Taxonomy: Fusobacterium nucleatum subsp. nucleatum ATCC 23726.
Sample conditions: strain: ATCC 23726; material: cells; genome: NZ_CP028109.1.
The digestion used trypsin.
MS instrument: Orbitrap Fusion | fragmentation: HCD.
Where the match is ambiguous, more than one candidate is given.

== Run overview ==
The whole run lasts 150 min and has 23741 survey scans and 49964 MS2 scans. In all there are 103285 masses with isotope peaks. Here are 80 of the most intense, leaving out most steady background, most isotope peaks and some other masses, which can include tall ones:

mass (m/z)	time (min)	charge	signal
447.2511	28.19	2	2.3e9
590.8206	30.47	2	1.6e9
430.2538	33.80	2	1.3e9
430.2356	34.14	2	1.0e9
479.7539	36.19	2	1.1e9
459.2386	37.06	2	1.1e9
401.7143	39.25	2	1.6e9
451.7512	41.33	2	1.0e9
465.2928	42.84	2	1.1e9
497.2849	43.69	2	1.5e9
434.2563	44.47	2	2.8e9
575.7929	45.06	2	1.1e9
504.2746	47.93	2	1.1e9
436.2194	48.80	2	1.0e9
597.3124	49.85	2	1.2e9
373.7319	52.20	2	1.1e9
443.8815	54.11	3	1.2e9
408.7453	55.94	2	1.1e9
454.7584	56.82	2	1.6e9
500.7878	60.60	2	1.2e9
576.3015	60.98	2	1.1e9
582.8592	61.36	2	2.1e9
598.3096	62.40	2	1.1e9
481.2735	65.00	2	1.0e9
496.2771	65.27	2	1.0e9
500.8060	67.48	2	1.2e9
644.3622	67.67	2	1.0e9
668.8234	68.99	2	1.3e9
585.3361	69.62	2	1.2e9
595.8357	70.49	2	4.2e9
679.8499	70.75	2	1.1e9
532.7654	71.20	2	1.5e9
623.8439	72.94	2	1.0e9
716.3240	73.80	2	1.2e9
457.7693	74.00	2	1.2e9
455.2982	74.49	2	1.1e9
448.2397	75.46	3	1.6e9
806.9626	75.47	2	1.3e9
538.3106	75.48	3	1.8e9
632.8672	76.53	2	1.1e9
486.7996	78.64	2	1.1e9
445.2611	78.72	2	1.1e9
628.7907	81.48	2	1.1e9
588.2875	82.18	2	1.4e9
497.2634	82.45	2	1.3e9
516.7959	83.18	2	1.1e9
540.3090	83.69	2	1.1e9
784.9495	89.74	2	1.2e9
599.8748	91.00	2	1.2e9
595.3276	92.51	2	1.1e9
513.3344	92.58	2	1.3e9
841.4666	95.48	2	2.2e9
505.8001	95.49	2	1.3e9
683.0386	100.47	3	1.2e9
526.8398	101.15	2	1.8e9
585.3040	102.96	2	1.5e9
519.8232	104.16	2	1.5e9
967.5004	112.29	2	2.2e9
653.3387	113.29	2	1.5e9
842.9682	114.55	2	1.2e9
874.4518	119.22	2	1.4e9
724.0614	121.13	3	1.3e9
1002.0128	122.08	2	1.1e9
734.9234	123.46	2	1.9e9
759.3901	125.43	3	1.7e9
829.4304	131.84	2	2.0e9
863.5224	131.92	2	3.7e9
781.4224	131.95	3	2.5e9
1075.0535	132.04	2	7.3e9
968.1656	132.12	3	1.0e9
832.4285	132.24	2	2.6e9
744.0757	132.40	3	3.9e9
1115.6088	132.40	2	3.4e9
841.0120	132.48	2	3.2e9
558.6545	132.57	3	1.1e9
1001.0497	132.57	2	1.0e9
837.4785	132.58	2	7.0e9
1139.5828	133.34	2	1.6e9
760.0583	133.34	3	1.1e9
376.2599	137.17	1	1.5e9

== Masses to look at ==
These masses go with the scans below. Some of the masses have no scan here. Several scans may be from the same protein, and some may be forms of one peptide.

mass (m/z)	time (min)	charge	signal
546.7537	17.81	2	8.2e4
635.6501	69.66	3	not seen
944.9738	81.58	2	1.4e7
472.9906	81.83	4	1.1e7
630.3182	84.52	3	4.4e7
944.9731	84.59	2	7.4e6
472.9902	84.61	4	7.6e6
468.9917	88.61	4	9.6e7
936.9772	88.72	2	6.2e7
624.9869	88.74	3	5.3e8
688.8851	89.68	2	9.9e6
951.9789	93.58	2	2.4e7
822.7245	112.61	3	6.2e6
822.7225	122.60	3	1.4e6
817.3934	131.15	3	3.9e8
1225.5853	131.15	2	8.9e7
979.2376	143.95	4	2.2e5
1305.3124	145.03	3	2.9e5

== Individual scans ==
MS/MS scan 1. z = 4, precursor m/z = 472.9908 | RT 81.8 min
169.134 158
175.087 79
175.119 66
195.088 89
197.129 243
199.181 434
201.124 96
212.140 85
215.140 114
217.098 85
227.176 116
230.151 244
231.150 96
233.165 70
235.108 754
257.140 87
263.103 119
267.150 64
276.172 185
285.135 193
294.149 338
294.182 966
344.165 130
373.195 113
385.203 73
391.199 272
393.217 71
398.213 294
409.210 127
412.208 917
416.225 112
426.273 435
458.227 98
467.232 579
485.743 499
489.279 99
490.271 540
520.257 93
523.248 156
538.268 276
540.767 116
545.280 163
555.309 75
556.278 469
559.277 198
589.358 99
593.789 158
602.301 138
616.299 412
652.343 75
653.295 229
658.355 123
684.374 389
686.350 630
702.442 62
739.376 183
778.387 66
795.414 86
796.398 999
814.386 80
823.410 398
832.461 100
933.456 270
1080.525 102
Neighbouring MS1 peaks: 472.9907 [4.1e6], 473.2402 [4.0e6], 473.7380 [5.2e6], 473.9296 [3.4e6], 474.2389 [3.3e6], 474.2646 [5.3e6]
Plausible peptides:
  RPMIGMHFFNPAPVM[Oxidation]K, almost certain
Protein: 3-hydroxyacyl-CoA dehydrogenase, NAD binding domain protein (hbd, D5RAC0)
Interpreted peaks: y2 294.15, y3 393.22, y4 490.27, y6 658.36, y10++ 602.30, b3 385.20, b5 555.31, b6 686.35, b7 823.41, b7++ 412.21, b8++ 485.74, b9++ 559.28, b10++ 616.30, b12+++ 467.23, y2-CH4SO 230.15, y4-CH4SO 426.27, y10-NH3++ 593.79, a7 795.41, int. PVM[Oxidation] 344.17
Probably co-isolated: DFKFDFK, 2+, precursor 473.74. Ions: b2 263.10, y2 294.18, b3 391.20, y3 409.21, b4 538.27, y4 556.28, b5 653.30, y5 684.37

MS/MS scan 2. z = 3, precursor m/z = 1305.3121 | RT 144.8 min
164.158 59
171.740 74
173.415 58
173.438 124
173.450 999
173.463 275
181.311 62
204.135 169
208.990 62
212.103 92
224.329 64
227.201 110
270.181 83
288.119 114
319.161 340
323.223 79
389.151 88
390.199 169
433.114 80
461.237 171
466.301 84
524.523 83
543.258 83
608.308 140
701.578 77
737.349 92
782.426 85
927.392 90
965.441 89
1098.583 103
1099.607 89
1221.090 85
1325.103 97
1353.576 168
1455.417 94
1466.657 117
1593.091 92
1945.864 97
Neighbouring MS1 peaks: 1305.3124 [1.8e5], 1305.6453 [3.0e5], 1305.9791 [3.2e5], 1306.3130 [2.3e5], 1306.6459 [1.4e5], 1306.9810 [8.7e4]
Plausible peptides:
  VGIIGAGTMGAGIAQAFAQTEGFTVVLC[Carbamidomethyl]DINNEFAAN[Deamidated]GK, highly likely
Protein: 3-hydroxyacyl-CoA dehydrogenase, NAD binding domain protein (hbd, D5RAC0)
Interpreted peaks: y2 204.14, y3 319.16, y4 390.20, y5 461.24, y6 608.31, y7 737.35, y9 965.44, y12 1353.58, y13 1466.66, b3 270.18, b13 1098.58, b9-H2O 782.43, int. TEG 288.12, int. LC[Carbamidomethyl]D 389.15

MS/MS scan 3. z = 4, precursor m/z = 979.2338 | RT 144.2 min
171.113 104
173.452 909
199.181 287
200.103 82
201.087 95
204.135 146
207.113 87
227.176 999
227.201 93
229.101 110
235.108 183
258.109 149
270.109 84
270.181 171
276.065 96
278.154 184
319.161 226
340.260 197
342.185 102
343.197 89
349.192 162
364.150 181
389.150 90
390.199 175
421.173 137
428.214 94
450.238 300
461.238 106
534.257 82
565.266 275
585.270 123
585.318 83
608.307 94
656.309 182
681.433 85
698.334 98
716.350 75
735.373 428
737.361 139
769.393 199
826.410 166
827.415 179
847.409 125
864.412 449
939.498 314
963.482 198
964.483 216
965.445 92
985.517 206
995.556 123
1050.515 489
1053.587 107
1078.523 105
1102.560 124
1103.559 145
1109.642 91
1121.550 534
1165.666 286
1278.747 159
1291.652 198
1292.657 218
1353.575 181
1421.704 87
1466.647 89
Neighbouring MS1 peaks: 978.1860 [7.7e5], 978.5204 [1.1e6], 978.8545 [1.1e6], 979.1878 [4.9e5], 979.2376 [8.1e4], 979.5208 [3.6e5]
Same neutral mass as scan 2, at another charge. Shared peaks include that scan's b3, y2, y3, y4, y5, y6, y12 and y13.
Plausible peptides:
  VGIIGAGTMGAGIAQAFAQTEGFTVVLC[Carbamidomethyl]DINNEFAAN[Deamidated]GK, highly likely
Protein: 3-hydroxyacyl-CoA dehydrogenase, NAD binding domain protein (hbd, D5RAC0)
Interpreted peaks: y2 204.14, y3 319.16, y4 390.20, y5 461.24, y6 608.31, y10 1078.52, y12 1353.58, y13 1466.65, b3 270.18, b12 985.52

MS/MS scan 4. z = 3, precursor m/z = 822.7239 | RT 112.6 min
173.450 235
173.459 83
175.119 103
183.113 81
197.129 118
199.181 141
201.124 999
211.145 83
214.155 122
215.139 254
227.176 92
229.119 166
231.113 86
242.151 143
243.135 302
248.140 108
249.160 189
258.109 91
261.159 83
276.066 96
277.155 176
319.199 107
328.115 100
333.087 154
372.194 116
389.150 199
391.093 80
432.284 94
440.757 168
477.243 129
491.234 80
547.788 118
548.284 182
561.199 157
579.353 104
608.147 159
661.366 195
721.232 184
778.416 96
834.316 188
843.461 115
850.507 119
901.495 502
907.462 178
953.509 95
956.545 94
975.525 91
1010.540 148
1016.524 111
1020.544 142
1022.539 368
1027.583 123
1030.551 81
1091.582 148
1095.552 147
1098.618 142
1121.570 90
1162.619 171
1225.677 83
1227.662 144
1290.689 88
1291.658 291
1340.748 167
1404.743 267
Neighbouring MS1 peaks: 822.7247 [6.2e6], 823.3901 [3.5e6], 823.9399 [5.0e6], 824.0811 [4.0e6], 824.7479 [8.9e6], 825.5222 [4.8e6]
Plausible peptides:
  DIC[Carbamidomethyl]GDC[Carbamidomethyl]DLIIEAAIENM[Oxidation]EIKK, almost certain
Protein: 3-hydroxyacyl-CoA dehydrogenase, NAD binding domain protein (hbd, D5RAC0)
Interpreted peaks: y6 778.42, y7 907.46, y8 1020.54, y9 1091.58, y10 1162.62, y11 1291.66, y12 1404.74, b2 229.12, b3 389.15, b5 561.20, b6 721.23, y7-CH4SO 843.46, y8-CH4SO 956.55, y9-CH4SO 1027.58, y10-CH4SO 1098.62, y11-CH4SO 1227.66, y12-CH4SO 1340.75, a2 201.12, int. C[Carbamidomethyl]GD 333.09, int. DC[Carbamidomethyl]D 391.09

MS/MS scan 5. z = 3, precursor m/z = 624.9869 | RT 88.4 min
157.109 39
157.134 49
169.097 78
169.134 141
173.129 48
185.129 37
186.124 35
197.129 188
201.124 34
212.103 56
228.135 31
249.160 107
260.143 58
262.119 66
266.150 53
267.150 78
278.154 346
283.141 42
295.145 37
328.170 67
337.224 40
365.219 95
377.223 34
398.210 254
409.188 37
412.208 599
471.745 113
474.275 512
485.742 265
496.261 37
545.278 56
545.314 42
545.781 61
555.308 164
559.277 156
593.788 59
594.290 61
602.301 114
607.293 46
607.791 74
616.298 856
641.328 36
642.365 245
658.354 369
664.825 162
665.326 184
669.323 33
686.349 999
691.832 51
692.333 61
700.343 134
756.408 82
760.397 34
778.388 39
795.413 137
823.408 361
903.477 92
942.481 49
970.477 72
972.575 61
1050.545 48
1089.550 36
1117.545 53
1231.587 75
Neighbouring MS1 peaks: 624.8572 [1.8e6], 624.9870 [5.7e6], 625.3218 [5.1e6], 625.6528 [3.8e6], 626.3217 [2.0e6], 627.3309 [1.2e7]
Compared with scan 1, this peptide measures about 16.00 Da lighter. Recurring here: that scan's b5, b6, b7, b7++, b8++, b9++ and b10++. Moved by the same mass: scan 1's y2 to 278.15, y3 to 377.22, y4 to 474.28, y6 to 642.37.
Plausible peptides:
  RPMIGMHFFNPAPVMK, almost certain
Protein: 3-hydroxyacyl-CoA dehydrogenase, NAD binding domain protein (hbd, D5RAC0)
Interpreted peaks: y2 278.15, y3 377.22, y4 474.28, y5 545.31, y6 642.37, y7 756.41, y8 903.48, y9 1050.55, b5 555.31, b6 686.35, b7 823.41, b7++ 412.21, b8 970.48, b8++ 485.74, b9 1117.55, b9++ 559.28, b10 1231.59, b10++ 616.30, b11++ 664.83, b12++ 700.34, y2-H2O 260.14, b6-NH3 669.32, b10-H2O++ 607.29, b10-NH3++ 607.79, b12-NH3++ 691.83, a6 658.35, a7 795.41, a8 942.48, a9 1089.55, int. PA 169.10, int. PV-CO 169.13, int. PV 197.13, int. NP 212.10, int. FN 262.12, int. PAP 266.15, int. FF-CO 267.15, int. NPA 283.14, int. FF 295.15, int. PVM 328.17, int. PAPV 365.22, int. FFN 409.19, int. PAPVM 496.26, b11++ isotope 665.33, b12-NH3++ isotope 692.33

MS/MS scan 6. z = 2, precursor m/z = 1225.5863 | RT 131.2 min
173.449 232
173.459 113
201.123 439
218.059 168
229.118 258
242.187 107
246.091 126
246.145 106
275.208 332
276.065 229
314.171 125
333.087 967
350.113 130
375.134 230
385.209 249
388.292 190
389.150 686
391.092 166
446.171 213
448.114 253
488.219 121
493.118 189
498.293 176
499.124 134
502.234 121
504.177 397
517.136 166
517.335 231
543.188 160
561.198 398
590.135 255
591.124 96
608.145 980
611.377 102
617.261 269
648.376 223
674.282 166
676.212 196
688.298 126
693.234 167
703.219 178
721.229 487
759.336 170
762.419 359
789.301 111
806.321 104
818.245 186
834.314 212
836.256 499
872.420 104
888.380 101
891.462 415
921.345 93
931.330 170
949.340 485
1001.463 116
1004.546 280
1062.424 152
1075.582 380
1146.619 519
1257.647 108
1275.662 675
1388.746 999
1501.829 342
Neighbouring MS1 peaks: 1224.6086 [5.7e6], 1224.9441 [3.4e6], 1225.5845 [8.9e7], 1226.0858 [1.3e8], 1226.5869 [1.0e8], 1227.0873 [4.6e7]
Compared with scan 4, this peptide measures about 15.99 Da lighter. The peaks in common include that scan's b2, b3, b5 and b6. Shifted by that mass: scan 4's y6 to 762.42, y7 to 891.46, y8 to 1004.55, y9 to 1075.58, y10 to 1146.62.
Plausible peptides:
  DIC[Carbamidomethyl]GDC[Carbamidomethyl]DLIIEAAIENMEIKK, almost certain
Protein: 3-hydroxyacyl-CoA dehydrogenase, NAD binding domain protein (hbd, D5RAC0)
Interpreted peaks: y2 275.21, y3 388.29, y4 517.34, y5 648.38, y6 762.42, y7 891.46, y8 1004.55, y9 1075.58, y10 1146.62, y11 1275.66, y12 1388.75, y13 1501.83, b2 229.12, b3 389.15, b4 446.17, b5 561.20, b6 721.23, b7 836.26, b8 949.34, b9 1062.42, y11-H2O 1257.65, b5-H2O 543.19, b6-H2O 703.22, b7-H2O 818.25, b8-H2O 931.33, a2 201.12, a6 693.23, a8 921.35, int. C[Carbamidomethyl]G 218.06, int. IK 242.19, int. NM 246.09, int. DC[Carbamidomethyl] 276.07, int. IEA 314.17, int. C[Carbamidomethyl]GD 333.09, int. ENM 375.13, int. IEAA 385.21, int. DC[Carbamidomethyl]D 391.09, int. GDC[Carbamidomethyl]D 448.11, int. IENM 488.22, int. C[Carbamidomethyl]GDC[Carbamidomethyl] 493.12, int. C[Carbamidomethyl]DLI 502.23, int. DC[Carbamidomethyl]DL 504.18

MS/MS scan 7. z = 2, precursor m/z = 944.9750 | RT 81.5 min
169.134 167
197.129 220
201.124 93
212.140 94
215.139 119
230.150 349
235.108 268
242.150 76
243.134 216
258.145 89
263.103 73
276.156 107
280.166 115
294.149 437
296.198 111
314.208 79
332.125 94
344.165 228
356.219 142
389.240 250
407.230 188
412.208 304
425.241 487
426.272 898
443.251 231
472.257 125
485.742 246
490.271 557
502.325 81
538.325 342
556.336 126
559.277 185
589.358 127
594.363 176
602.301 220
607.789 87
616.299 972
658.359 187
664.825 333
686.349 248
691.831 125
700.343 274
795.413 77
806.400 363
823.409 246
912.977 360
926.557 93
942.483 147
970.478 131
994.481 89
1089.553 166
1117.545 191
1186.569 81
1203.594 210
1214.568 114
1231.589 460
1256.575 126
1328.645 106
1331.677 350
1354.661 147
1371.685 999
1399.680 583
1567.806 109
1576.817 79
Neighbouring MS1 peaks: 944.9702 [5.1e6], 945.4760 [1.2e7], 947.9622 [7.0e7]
The same neutral mass as scan 1, at another charge and at about the same time. The peaks in common include scan 1's b7, b8++, b9++, b10++, y2, y4, y6 and y10++.
Plausible peptides:
  RPMIGMHFFNPAPVM[Oxidation]K, almost certain
Protein: 3-hydroxyacyl-CoA dehydrogenase, NAD binding domain protein (hbd, D5RAC0)
Interpreted peaks: y2 294.15, y4 490.27, y6 658.36, y10 1203.59, y10++ 602.30, b6 686.35, b7 823.41, b8 970.48, b8++ 485.74, b9 1117.55, b9++ 559.28, b10 1231.59, b10++ 616.30, b11 1328.65, b11++ 664.83, b12 1399.68, b12++ 700.34, y2-CH4SO 230.15, y4-CH4SO 426.27, y4-H2O 472.26, y6-CH4SO 594.36, y10-NH3 1186.57, b10-NH3 1214.57, b10-NH3++ 607.79, b12-NH3++ 691.83, a7 795.41, a8 942.48, a9 1089.55, a12 1371.69, parent-CH4SO++ 912.98, int. PVM[Oxidation] 344.17

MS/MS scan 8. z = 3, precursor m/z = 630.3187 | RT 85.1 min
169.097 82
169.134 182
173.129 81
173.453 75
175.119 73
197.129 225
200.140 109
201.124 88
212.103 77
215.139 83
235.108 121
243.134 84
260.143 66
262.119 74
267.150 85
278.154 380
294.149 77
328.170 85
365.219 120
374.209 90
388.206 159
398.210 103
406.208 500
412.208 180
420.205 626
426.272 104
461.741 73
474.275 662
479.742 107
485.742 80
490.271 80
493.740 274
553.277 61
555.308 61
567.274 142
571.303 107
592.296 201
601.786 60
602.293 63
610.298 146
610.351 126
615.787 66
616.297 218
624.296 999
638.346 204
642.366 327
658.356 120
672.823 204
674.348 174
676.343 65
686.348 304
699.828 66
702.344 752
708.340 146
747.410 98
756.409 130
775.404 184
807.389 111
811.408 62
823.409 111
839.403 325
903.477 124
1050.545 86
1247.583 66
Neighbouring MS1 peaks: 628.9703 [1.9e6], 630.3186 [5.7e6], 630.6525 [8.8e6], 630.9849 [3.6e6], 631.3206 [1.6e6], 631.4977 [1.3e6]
Relative to scan 5, this peptide measures about 16.00 Da heavier. The peaks in common include scan 5's y2, y4, y6, y7, y8 and y9. Shifted by that mass, divided by the ion's charge: that scan's b5 to 571.30, b6 to 702.34, b7 to 839.40, b7++ to 420.21, b8++ to 493.74.
Plausible peptides:
  RPM[Oxidation]IGMHFFNPAPVMK, about even
  RPMIGM[Oxidation]HFFNPAPVMK, less likely
Protein: 3-hydroxyacyl-CoA dehydrogenase, NAD binding domain protein (hbd, D5RAC0)
Interpreted peaks (top candidate): y2 278.15, y4 474.28, y6 642.37, y7 756.41, y8 903.48, y9 1050.55, b5 571.30, b6 702.34, b7 839.40, b7++ 420.21, b8++ 493.74, b9++ 567.27, b10 1247.58, b10++ 624.30, b11++ 672.82, b12++ 708.34, y2-H2O 260.14, b6-CH4SO 638.35, b7-CH4SO 775.40, b10-NH3++ 615.79, b12-NH3++ 699.83, a6 674.35, a7 811.41, int. PA 169.10, int. PV-CO 169.13, int. PV 197.13, int. NP 212.10, int. FN 262.12, int. PVM 328.17, int. PAPV 365.22

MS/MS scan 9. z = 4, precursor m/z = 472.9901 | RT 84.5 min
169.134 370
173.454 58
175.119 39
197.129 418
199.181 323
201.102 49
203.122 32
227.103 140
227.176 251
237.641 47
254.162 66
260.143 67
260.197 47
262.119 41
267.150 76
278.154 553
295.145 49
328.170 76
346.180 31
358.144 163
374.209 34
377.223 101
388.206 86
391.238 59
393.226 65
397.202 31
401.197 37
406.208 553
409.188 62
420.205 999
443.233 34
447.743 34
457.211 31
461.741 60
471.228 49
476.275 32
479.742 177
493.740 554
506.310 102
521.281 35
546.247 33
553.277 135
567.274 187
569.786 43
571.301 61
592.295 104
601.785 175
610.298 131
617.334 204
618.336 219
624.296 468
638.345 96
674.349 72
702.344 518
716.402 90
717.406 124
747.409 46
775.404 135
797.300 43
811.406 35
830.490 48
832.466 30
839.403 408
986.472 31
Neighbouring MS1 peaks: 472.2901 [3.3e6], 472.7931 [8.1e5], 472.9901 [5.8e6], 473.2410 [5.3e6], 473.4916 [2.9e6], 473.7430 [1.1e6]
Relative to scan 5, this peptide measures about 15.99 Da heavier. Recurring here: scan 5's y2 and y3. Shifted by that mass, divided by the ion's charge: that scan's b5 to 571.30, b6 to 702.34, b7 to 839.40, b7++ to 420.21, b8 to 986.47.
Plausible peptides:
  RPM[Oxidation]IGMHFFNPAPVMK, almost certain
Protein: 3-hydroxyacyl-CoA dehydrogenase, NAD binding domain protein (hbd, D5RAC0)
Interpreted peaks: y2 278.15, y3 377.22, y4++ 237.64, b2 254.16, b3 401.20, b3++ 201.10, b5 571.30, b6 702.34, b7 839.40, b7++ 420.21, b8 986.47, b8++ 493.74, b9++ 567.27, b10++ 624.30, y2-H2O 260.14, b6-CH4SO 638.35, b7-CH4SO 775.40, a6 674.35, a7 811.41, int. PV-CO 169.13, int. PV 197.13, int. FN 262.12, int. FF-CO 267.15, int. FF 295.15, int. PVM 328.17, int. FFN 409.19, int. HFFN 546.25

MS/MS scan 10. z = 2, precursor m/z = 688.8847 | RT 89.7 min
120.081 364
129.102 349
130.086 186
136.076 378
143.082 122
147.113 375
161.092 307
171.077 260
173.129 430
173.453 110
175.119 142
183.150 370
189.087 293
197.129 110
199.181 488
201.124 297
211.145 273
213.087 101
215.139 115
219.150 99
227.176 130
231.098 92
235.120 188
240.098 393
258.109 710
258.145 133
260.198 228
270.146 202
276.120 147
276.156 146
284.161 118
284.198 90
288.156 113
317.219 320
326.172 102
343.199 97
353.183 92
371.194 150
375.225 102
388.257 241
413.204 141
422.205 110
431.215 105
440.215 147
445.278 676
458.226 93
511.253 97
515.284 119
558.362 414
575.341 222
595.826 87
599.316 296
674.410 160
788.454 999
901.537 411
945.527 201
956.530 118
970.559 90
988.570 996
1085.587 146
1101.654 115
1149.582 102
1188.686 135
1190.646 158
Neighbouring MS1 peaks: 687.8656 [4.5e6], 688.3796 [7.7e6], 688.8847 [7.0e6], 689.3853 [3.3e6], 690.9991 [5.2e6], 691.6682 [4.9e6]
Plausible peptides:
  TSSLSITEIGAGLK, almost certain
Protein: 3-hydroxyacyl-CoA dehydrogenase, NAD binding domain protein (hbd, D5RAC0)
Interpreted peaks: y1 147.11, y2 260.20, y3 317.22, y4 388.26, y5 445.28, y6 558.36, y8 788.45, y9 901.54, y10 988.57, y11 1101.65, y12 1188.69, b2 189.09, b3 276.12, y1-H2O 129.10, y1-NH3 130.09, y10-H2O 970.56, b2-H2O 171.08, b3-H2O 258.11, b4-H2O 371.19, b5-H2O 458.23, a2 161.09, int. SL-CO 173.13, int. IT-H2O 197.13, int. SL 201.12, int. TE-H2O 213.09, int. IT 215.14, int. TE 231.10, int. SSL-H2O 270.15, int. SSL 288.16, int. SITE 431.22

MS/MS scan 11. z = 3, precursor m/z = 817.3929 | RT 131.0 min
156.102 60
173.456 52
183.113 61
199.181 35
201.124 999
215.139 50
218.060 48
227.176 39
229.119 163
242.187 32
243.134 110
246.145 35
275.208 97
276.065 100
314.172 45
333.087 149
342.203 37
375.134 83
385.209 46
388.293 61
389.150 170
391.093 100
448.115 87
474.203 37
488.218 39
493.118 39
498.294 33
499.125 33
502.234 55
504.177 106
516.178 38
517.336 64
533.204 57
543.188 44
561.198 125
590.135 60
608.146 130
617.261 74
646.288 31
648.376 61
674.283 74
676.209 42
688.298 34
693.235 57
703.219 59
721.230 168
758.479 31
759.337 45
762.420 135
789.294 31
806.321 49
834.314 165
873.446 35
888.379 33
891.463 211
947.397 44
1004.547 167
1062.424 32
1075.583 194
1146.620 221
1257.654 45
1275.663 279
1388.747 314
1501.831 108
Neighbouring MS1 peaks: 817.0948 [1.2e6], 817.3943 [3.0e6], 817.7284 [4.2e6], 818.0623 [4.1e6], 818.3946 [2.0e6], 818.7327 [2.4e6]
Same neutral mass as scan 6, in a different charge state and at about the same time. Shared peaks include scan 6's y6, y7, y8, y9, y10, y11, y12 and y13.
Plausible peptides:
  DIC[Carbamidomethyl]GDC[Carbamidomethyl]DLIIEAAIENMEIKK, almost certain
Protein: 3-hydroxyacyl-CoA dehydrogenase, NAD binding domain protein (hbd, D5RAC0)
Interpreted peaks: y2 275.21, y3 388.29, y4 517.34, y5 648.38, y6 762.42, y7 891.46, y8 1004.55, y9 1075.58, y10 1146.62, y11 1275.66, y12 1388.75, y13 1501.83, b2 229.12, b3 389.15, b5 561.20, b6 721.23, b9 1062.42, y7-H2O 873.45, y11-H2O 1257.65, b5-H2O 543.19, b6-H2O 703.22, a2 201.12, a5 533.20, a6 693.24, int. LI-CO 199.18, int. IE-CO 215.14, int. C[Carbamidomethyl]G 218.06, int. LI 227.18, int. IK 242.19, int. IE 243.13, int. DC[Carbamidomethyl] 276.07, int. IEA 314.17, int. C[Carbamidomethyl]GD 333.09, int. DLI 342.20, int. ENM 375.13, int. IEAA 385.21, int. DC[Carbamidomethyl]D 391.09, int. GDC[Carbamidomethyl]D 448.12, int. IENM 488.22, int. C[Carbamidomethyl]GDC[Carbamidomethyl] 493.12, int. C[Carbamidomethyl]DLI 502.23, int. DC[Carbamidomethyl]DL 504.18

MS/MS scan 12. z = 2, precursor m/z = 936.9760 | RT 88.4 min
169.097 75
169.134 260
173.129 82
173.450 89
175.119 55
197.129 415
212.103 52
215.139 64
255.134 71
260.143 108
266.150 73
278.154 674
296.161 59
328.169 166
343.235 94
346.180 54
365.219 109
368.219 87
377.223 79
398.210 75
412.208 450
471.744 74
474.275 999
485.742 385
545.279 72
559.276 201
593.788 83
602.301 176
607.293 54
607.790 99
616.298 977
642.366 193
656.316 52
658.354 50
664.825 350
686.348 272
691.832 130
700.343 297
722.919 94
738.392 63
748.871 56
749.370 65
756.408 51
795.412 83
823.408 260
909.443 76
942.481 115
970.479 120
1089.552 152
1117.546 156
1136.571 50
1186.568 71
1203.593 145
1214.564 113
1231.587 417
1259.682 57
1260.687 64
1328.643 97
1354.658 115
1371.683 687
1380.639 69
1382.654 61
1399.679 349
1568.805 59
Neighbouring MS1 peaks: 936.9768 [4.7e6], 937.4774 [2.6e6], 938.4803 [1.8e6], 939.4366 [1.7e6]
The same neutral mass as scan 5, at another charge and at about the same time. Recurring here: scan 5's b10++, b11++, b12++, y2, y3, y4, y6 and y7.
Plausible peptides:
  RPMIGMHFFNPAPVMK, almost certain
Protein: 3-hydroxyacyl-CoA dehydrogenase, NAD binding domain protein (hbd, D5RAC0)
Interpreted peaks: y2 278.15, y3 377.22, y4 474.28, y6 642.37, y7 756.41, b6 686.35, b7 823.41, b8 970.48, b8++ 485.74, b9 1117.55, b9++ 559.28, b10 1231.59, b10++ 616.30, b11 1328.64, b11++ 664.83, b12 1399.68, b12++ 700.34, b13++ 748.87, y2-H2O 260.14, b10-NH3 1214.56, b10-H2O++ 607.29, b10-NH3++ 607.79, b11-NH3++ 656.32, b12-NH3 1382.65, b12-NH3++ 691.83, a6 658.35, a7 795.41, a8 942.48, a9 1089.55, a10 1203.59, a12 1371.68, int. PA 169.10, int. PV-CO 169.13, int. PV 197.13, int. NP 212.10, int. PAP 266.15, int. PVM 328.17, int. PAPV 365.22, b13++ isotope 749.37

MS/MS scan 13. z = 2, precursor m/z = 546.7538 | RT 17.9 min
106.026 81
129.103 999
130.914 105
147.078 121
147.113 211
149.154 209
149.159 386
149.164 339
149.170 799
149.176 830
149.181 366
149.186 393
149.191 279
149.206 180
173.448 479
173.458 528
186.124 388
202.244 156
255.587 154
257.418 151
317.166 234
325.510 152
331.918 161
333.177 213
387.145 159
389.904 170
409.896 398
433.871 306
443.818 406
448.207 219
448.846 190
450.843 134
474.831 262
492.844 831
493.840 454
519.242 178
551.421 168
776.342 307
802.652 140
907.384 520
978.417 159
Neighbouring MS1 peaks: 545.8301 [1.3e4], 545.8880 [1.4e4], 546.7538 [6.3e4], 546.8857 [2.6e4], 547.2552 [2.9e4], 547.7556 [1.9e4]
Plausible peptides:
  GKMEQADADK, almost certain
Protein: 3-hydroxyacyl-CoA dehydrogenase, NAD binding domain protein (hbd, D5RAC0)
Interpreted peaks: y1 147.11, y3 333.18, y4 448.21, y5 519.24, y7 776.34, y8 907.38, b2 186.12, b3 317.17, y1-H2O 129.10

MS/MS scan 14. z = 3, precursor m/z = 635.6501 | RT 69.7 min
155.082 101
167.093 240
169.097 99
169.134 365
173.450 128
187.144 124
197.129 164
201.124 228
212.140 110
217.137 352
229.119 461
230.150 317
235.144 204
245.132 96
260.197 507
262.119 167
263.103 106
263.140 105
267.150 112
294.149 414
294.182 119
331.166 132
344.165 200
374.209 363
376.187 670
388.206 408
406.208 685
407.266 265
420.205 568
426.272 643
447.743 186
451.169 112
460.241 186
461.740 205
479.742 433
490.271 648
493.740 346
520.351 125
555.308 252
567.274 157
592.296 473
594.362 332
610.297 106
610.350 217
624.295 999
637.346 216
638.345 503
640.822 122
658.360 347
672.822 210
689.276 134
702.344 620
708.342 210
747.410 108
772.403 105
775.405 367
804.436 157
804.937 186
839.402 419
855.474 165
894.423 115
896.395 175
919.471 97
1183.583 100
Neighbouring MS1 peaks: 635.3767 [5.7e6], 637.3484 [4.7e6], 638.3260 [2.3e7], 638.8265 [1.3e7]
Relative to scan 7, this peptide measures about 15.99 Da heavier. The peaks in common include scan 7's y2, y4 and y6. Moved by the same mass, divided by the ion's charge: that scan's b6 to 702.34, b7 to 839.40, b8++ to 493.74, b9++ to 567.27, b10++ to 624.30.
Plausible peptides:
  RPMIGM[Oxidation]HFFNPAPVM[Oxidation]K, highly likely
  RPM[Oxidation]IGMHFFNPAPVM[Oxidation]K, less likely
Protein: 3-hydroxyacyl-CoA dehydrogenase, NAD binding domain protein (hbd, D5RAC0)
Interpreted peaks (top candidate): y2 294.15, y4 490.27, y6 658.36, y7 772.40, y8 919.47, y8++ 460.24, b5 555.31, b6 702.34, b7 839.40, b7++ 420.21, b8++ 493.74, b9++ 567.27, b10++ 624.30, b11++ 672.82, b12++ 708.34, y2-CH4SO 230.15, y3-NH3 376.19, y4-CH4SO 426.27, y6-CH4SO 594.36, y8-CH4SO 855.47, b6-CH4SO 638.35, b7-CH4SO 775.41, b10-CH4SO 1183.58, int. PVM[Oxidation] 344.17

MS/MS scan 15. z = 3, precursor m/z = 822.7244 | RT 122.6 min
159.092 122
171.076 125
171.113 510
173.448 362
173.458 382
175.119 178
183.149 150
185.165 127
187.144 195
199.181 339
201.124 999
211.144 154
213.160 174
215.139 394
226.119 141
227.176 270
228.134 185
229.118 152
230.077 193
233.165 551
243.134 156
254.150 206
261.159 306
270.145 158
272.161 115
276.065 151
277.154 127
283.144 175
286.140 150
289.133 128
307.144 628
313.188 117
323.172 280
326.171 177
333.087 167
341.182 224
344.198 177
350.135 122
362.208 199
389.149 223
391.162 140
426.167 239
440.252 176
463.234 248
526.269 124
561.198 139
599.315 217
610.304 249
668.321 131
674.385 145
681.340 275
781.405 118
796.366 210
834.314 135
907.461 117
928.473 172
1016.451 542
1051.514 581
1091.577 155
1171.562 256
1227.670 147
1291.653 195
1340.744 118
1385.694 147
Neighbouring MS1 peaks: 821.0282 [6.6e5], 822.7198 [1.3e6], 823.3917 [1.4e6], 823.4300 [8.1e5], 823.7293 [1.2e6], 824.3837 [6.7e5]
The same precursor as scan 4, but 10 min later. Shared peaks include that scan's b2, b3, b5, y7, y9 and y11.
Plausible peptides:
  DIC[Carbamidomethyl]GDC[Carbamidomethyl]DLIIEAAIENM[Oxidation]EIKK, highly likely
Protein: 3-hydroxyacyl-CoA dehydrogenase, NAD binding domain protein (hbd, D5RAC0)
Interpreted peaks: y7 907.46, y9 1091.58, y11 1291.65, b2 229.12, b3 389.15, b5 561.20, y12-CH4SO 1340.74, a2 201.12
Probably co-isolated: FITLNEFLTQYEK, 2+, precursor 823.43. Ions: b2 261.16, b3 362.21, y5 668.32, y6 781.41, y7 928.47, y9 1171.56, y11 1385.69

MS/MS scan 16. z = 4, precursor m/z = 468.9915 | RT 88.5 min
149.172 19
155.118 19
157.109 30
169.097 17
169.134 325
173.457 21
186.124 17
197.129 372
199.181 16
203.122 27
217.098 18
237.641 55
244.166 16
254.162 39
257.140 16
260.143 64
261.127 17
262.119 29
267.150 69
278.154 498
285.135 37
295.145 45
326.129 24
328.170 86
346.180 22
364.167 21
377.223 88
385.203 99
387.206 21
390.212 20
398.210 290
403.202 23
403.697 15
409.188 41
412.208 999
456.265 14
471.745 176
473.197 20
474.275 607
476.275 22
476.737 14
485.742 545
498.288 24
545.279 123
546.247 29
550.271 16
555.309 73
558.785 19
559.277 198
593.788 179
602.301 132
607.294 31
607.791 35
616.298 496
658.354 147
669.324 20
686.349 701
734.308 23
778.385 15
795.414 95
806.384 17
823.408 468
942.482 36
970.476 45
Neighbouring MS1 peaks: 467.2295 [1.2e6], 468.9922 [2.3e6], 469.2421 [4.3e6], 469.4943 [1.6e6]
The same neutral mass as scan 12, in a different charge state and at about the same time. Recurring here: scan 12's b7, b8, b8++, b9++, b10++, y2, y3 and y4.
Plausible peptides:
  RPMIGMHFFNPAPVMK, almost certain
Protein: 3-hydroxyacyl-CoA dehydrogenase, NAD binding domain protein (hbd, D5RAC0)
Interpreted peaks: y2 278.15, y3 377.22, y4 474.28, y4++ 237.64, b2 254.16, b3 385.20, b4 498.29, b5 555.31, b6 686.35, b7 823.41, b7++ 412.21, b8 970.48, b8++ 485.74, b9++ 559.28, b10++ 616.30, y2-H2O 260.14, y2-NH3 261.13, y4-H2O 456.27, b6-NH3 669.32, b7-NH3 806.38, b7-H2O++ 403.20, b7-NH3++ 403.70, b8-H2O++ 476.74, b9-H2O++ 550.27, b10-H2O++ 607.29, b10-NH3++ 607.79, a6 658.35, a7 795.41, a8 942.48, int. PA 169.10, int. PV-CO 169.13, int. PV 197.13, int. HF-CO 257.14, int. FN 262.12, int. FF-CO 267.15, int. HF 285.14, int. FF 295.15, int. GMH 326.13, int. PVM 328.17, int. FFN 409.19, int. GMHF 473.20, int. HFFN 546.25

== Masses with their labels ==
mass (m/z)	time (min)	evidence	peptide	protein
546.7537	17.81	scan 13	GKMEQADADK	hbd
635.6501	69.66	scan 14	RPMIGM[Oxidation]HFFNPAPVM[Oxidation]K (site uncertain)	hbd
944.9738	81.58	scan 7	RPMIGMHFFNPAPVM[Oxidation]K	hbd
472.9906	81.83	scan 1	RPMIGMHFFNPAPVM[Oxidation]K	hbd
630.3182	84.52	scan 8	RPM[Oxidation]IGMHFFNPAPVMK (site uncertain)	hbd
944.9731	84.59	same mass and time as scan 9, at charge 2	RPM[Oxidation]IGMHFFNPAPVMK	hbd
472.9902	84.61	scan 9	RPM[Oxidation]IGMHFFNPAPVMK	hbd
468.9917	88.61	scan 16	RPMIGMHFFNPAPVMK	hbd
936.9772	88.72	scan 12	RPMIGMHFFNPAPVMK	hbd
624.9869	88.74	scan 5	RPMIGMHFFNPAPVMK	hbd
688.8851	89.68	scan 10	TSSLSITEIGAGLK	hbd
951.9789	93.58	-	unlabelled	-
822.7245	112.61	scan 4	DIC[Carbamidomethyl]GDC[Carbamidomethyl]DLIIEAAIENM[Oxidation]EIKK	hbd
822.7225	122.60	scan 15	DIC[Carbamidomethyl]GDC[Carbamidomethyl]DLIIEAAIENM[Oxidation]EIKK	hbd
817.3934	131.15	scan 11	DIC[Carbamidomethyl]GDC[Carbamidomethyl]DLIIEAAIENMEIKK	hbd
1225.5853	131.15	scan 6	DIC[Carbamidomethyl]GDC[Carbamidomethyl]DLIIEAAIENMEIKK	hbd
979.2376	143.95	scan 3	VGIIGAGTMGAGIAQAFAQTEGFTVVLC[Carbamidomethyl]DINNEFAAN[Deamidated]GK	hbd
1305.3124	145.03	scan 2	VGIIGAGTMGAGIAQAFAQTEGFTVVLC[Carbamidomethyl]DINNEFAAN[Deamidated]GK	hbd

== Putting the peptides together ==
- Scans 1, 2, 3, 4, 5, 6, 7, 8, 9, 10, 11, 12, 13, 14, 15 and 16: 5 peptides of 3-hydroxyacyl-CoA dehydrogenase, NAD binding domain protein (hbd, D5RAC0). These scans cover residues 3-41, 55-64, 75-95 and 115-144 of its 279 residues.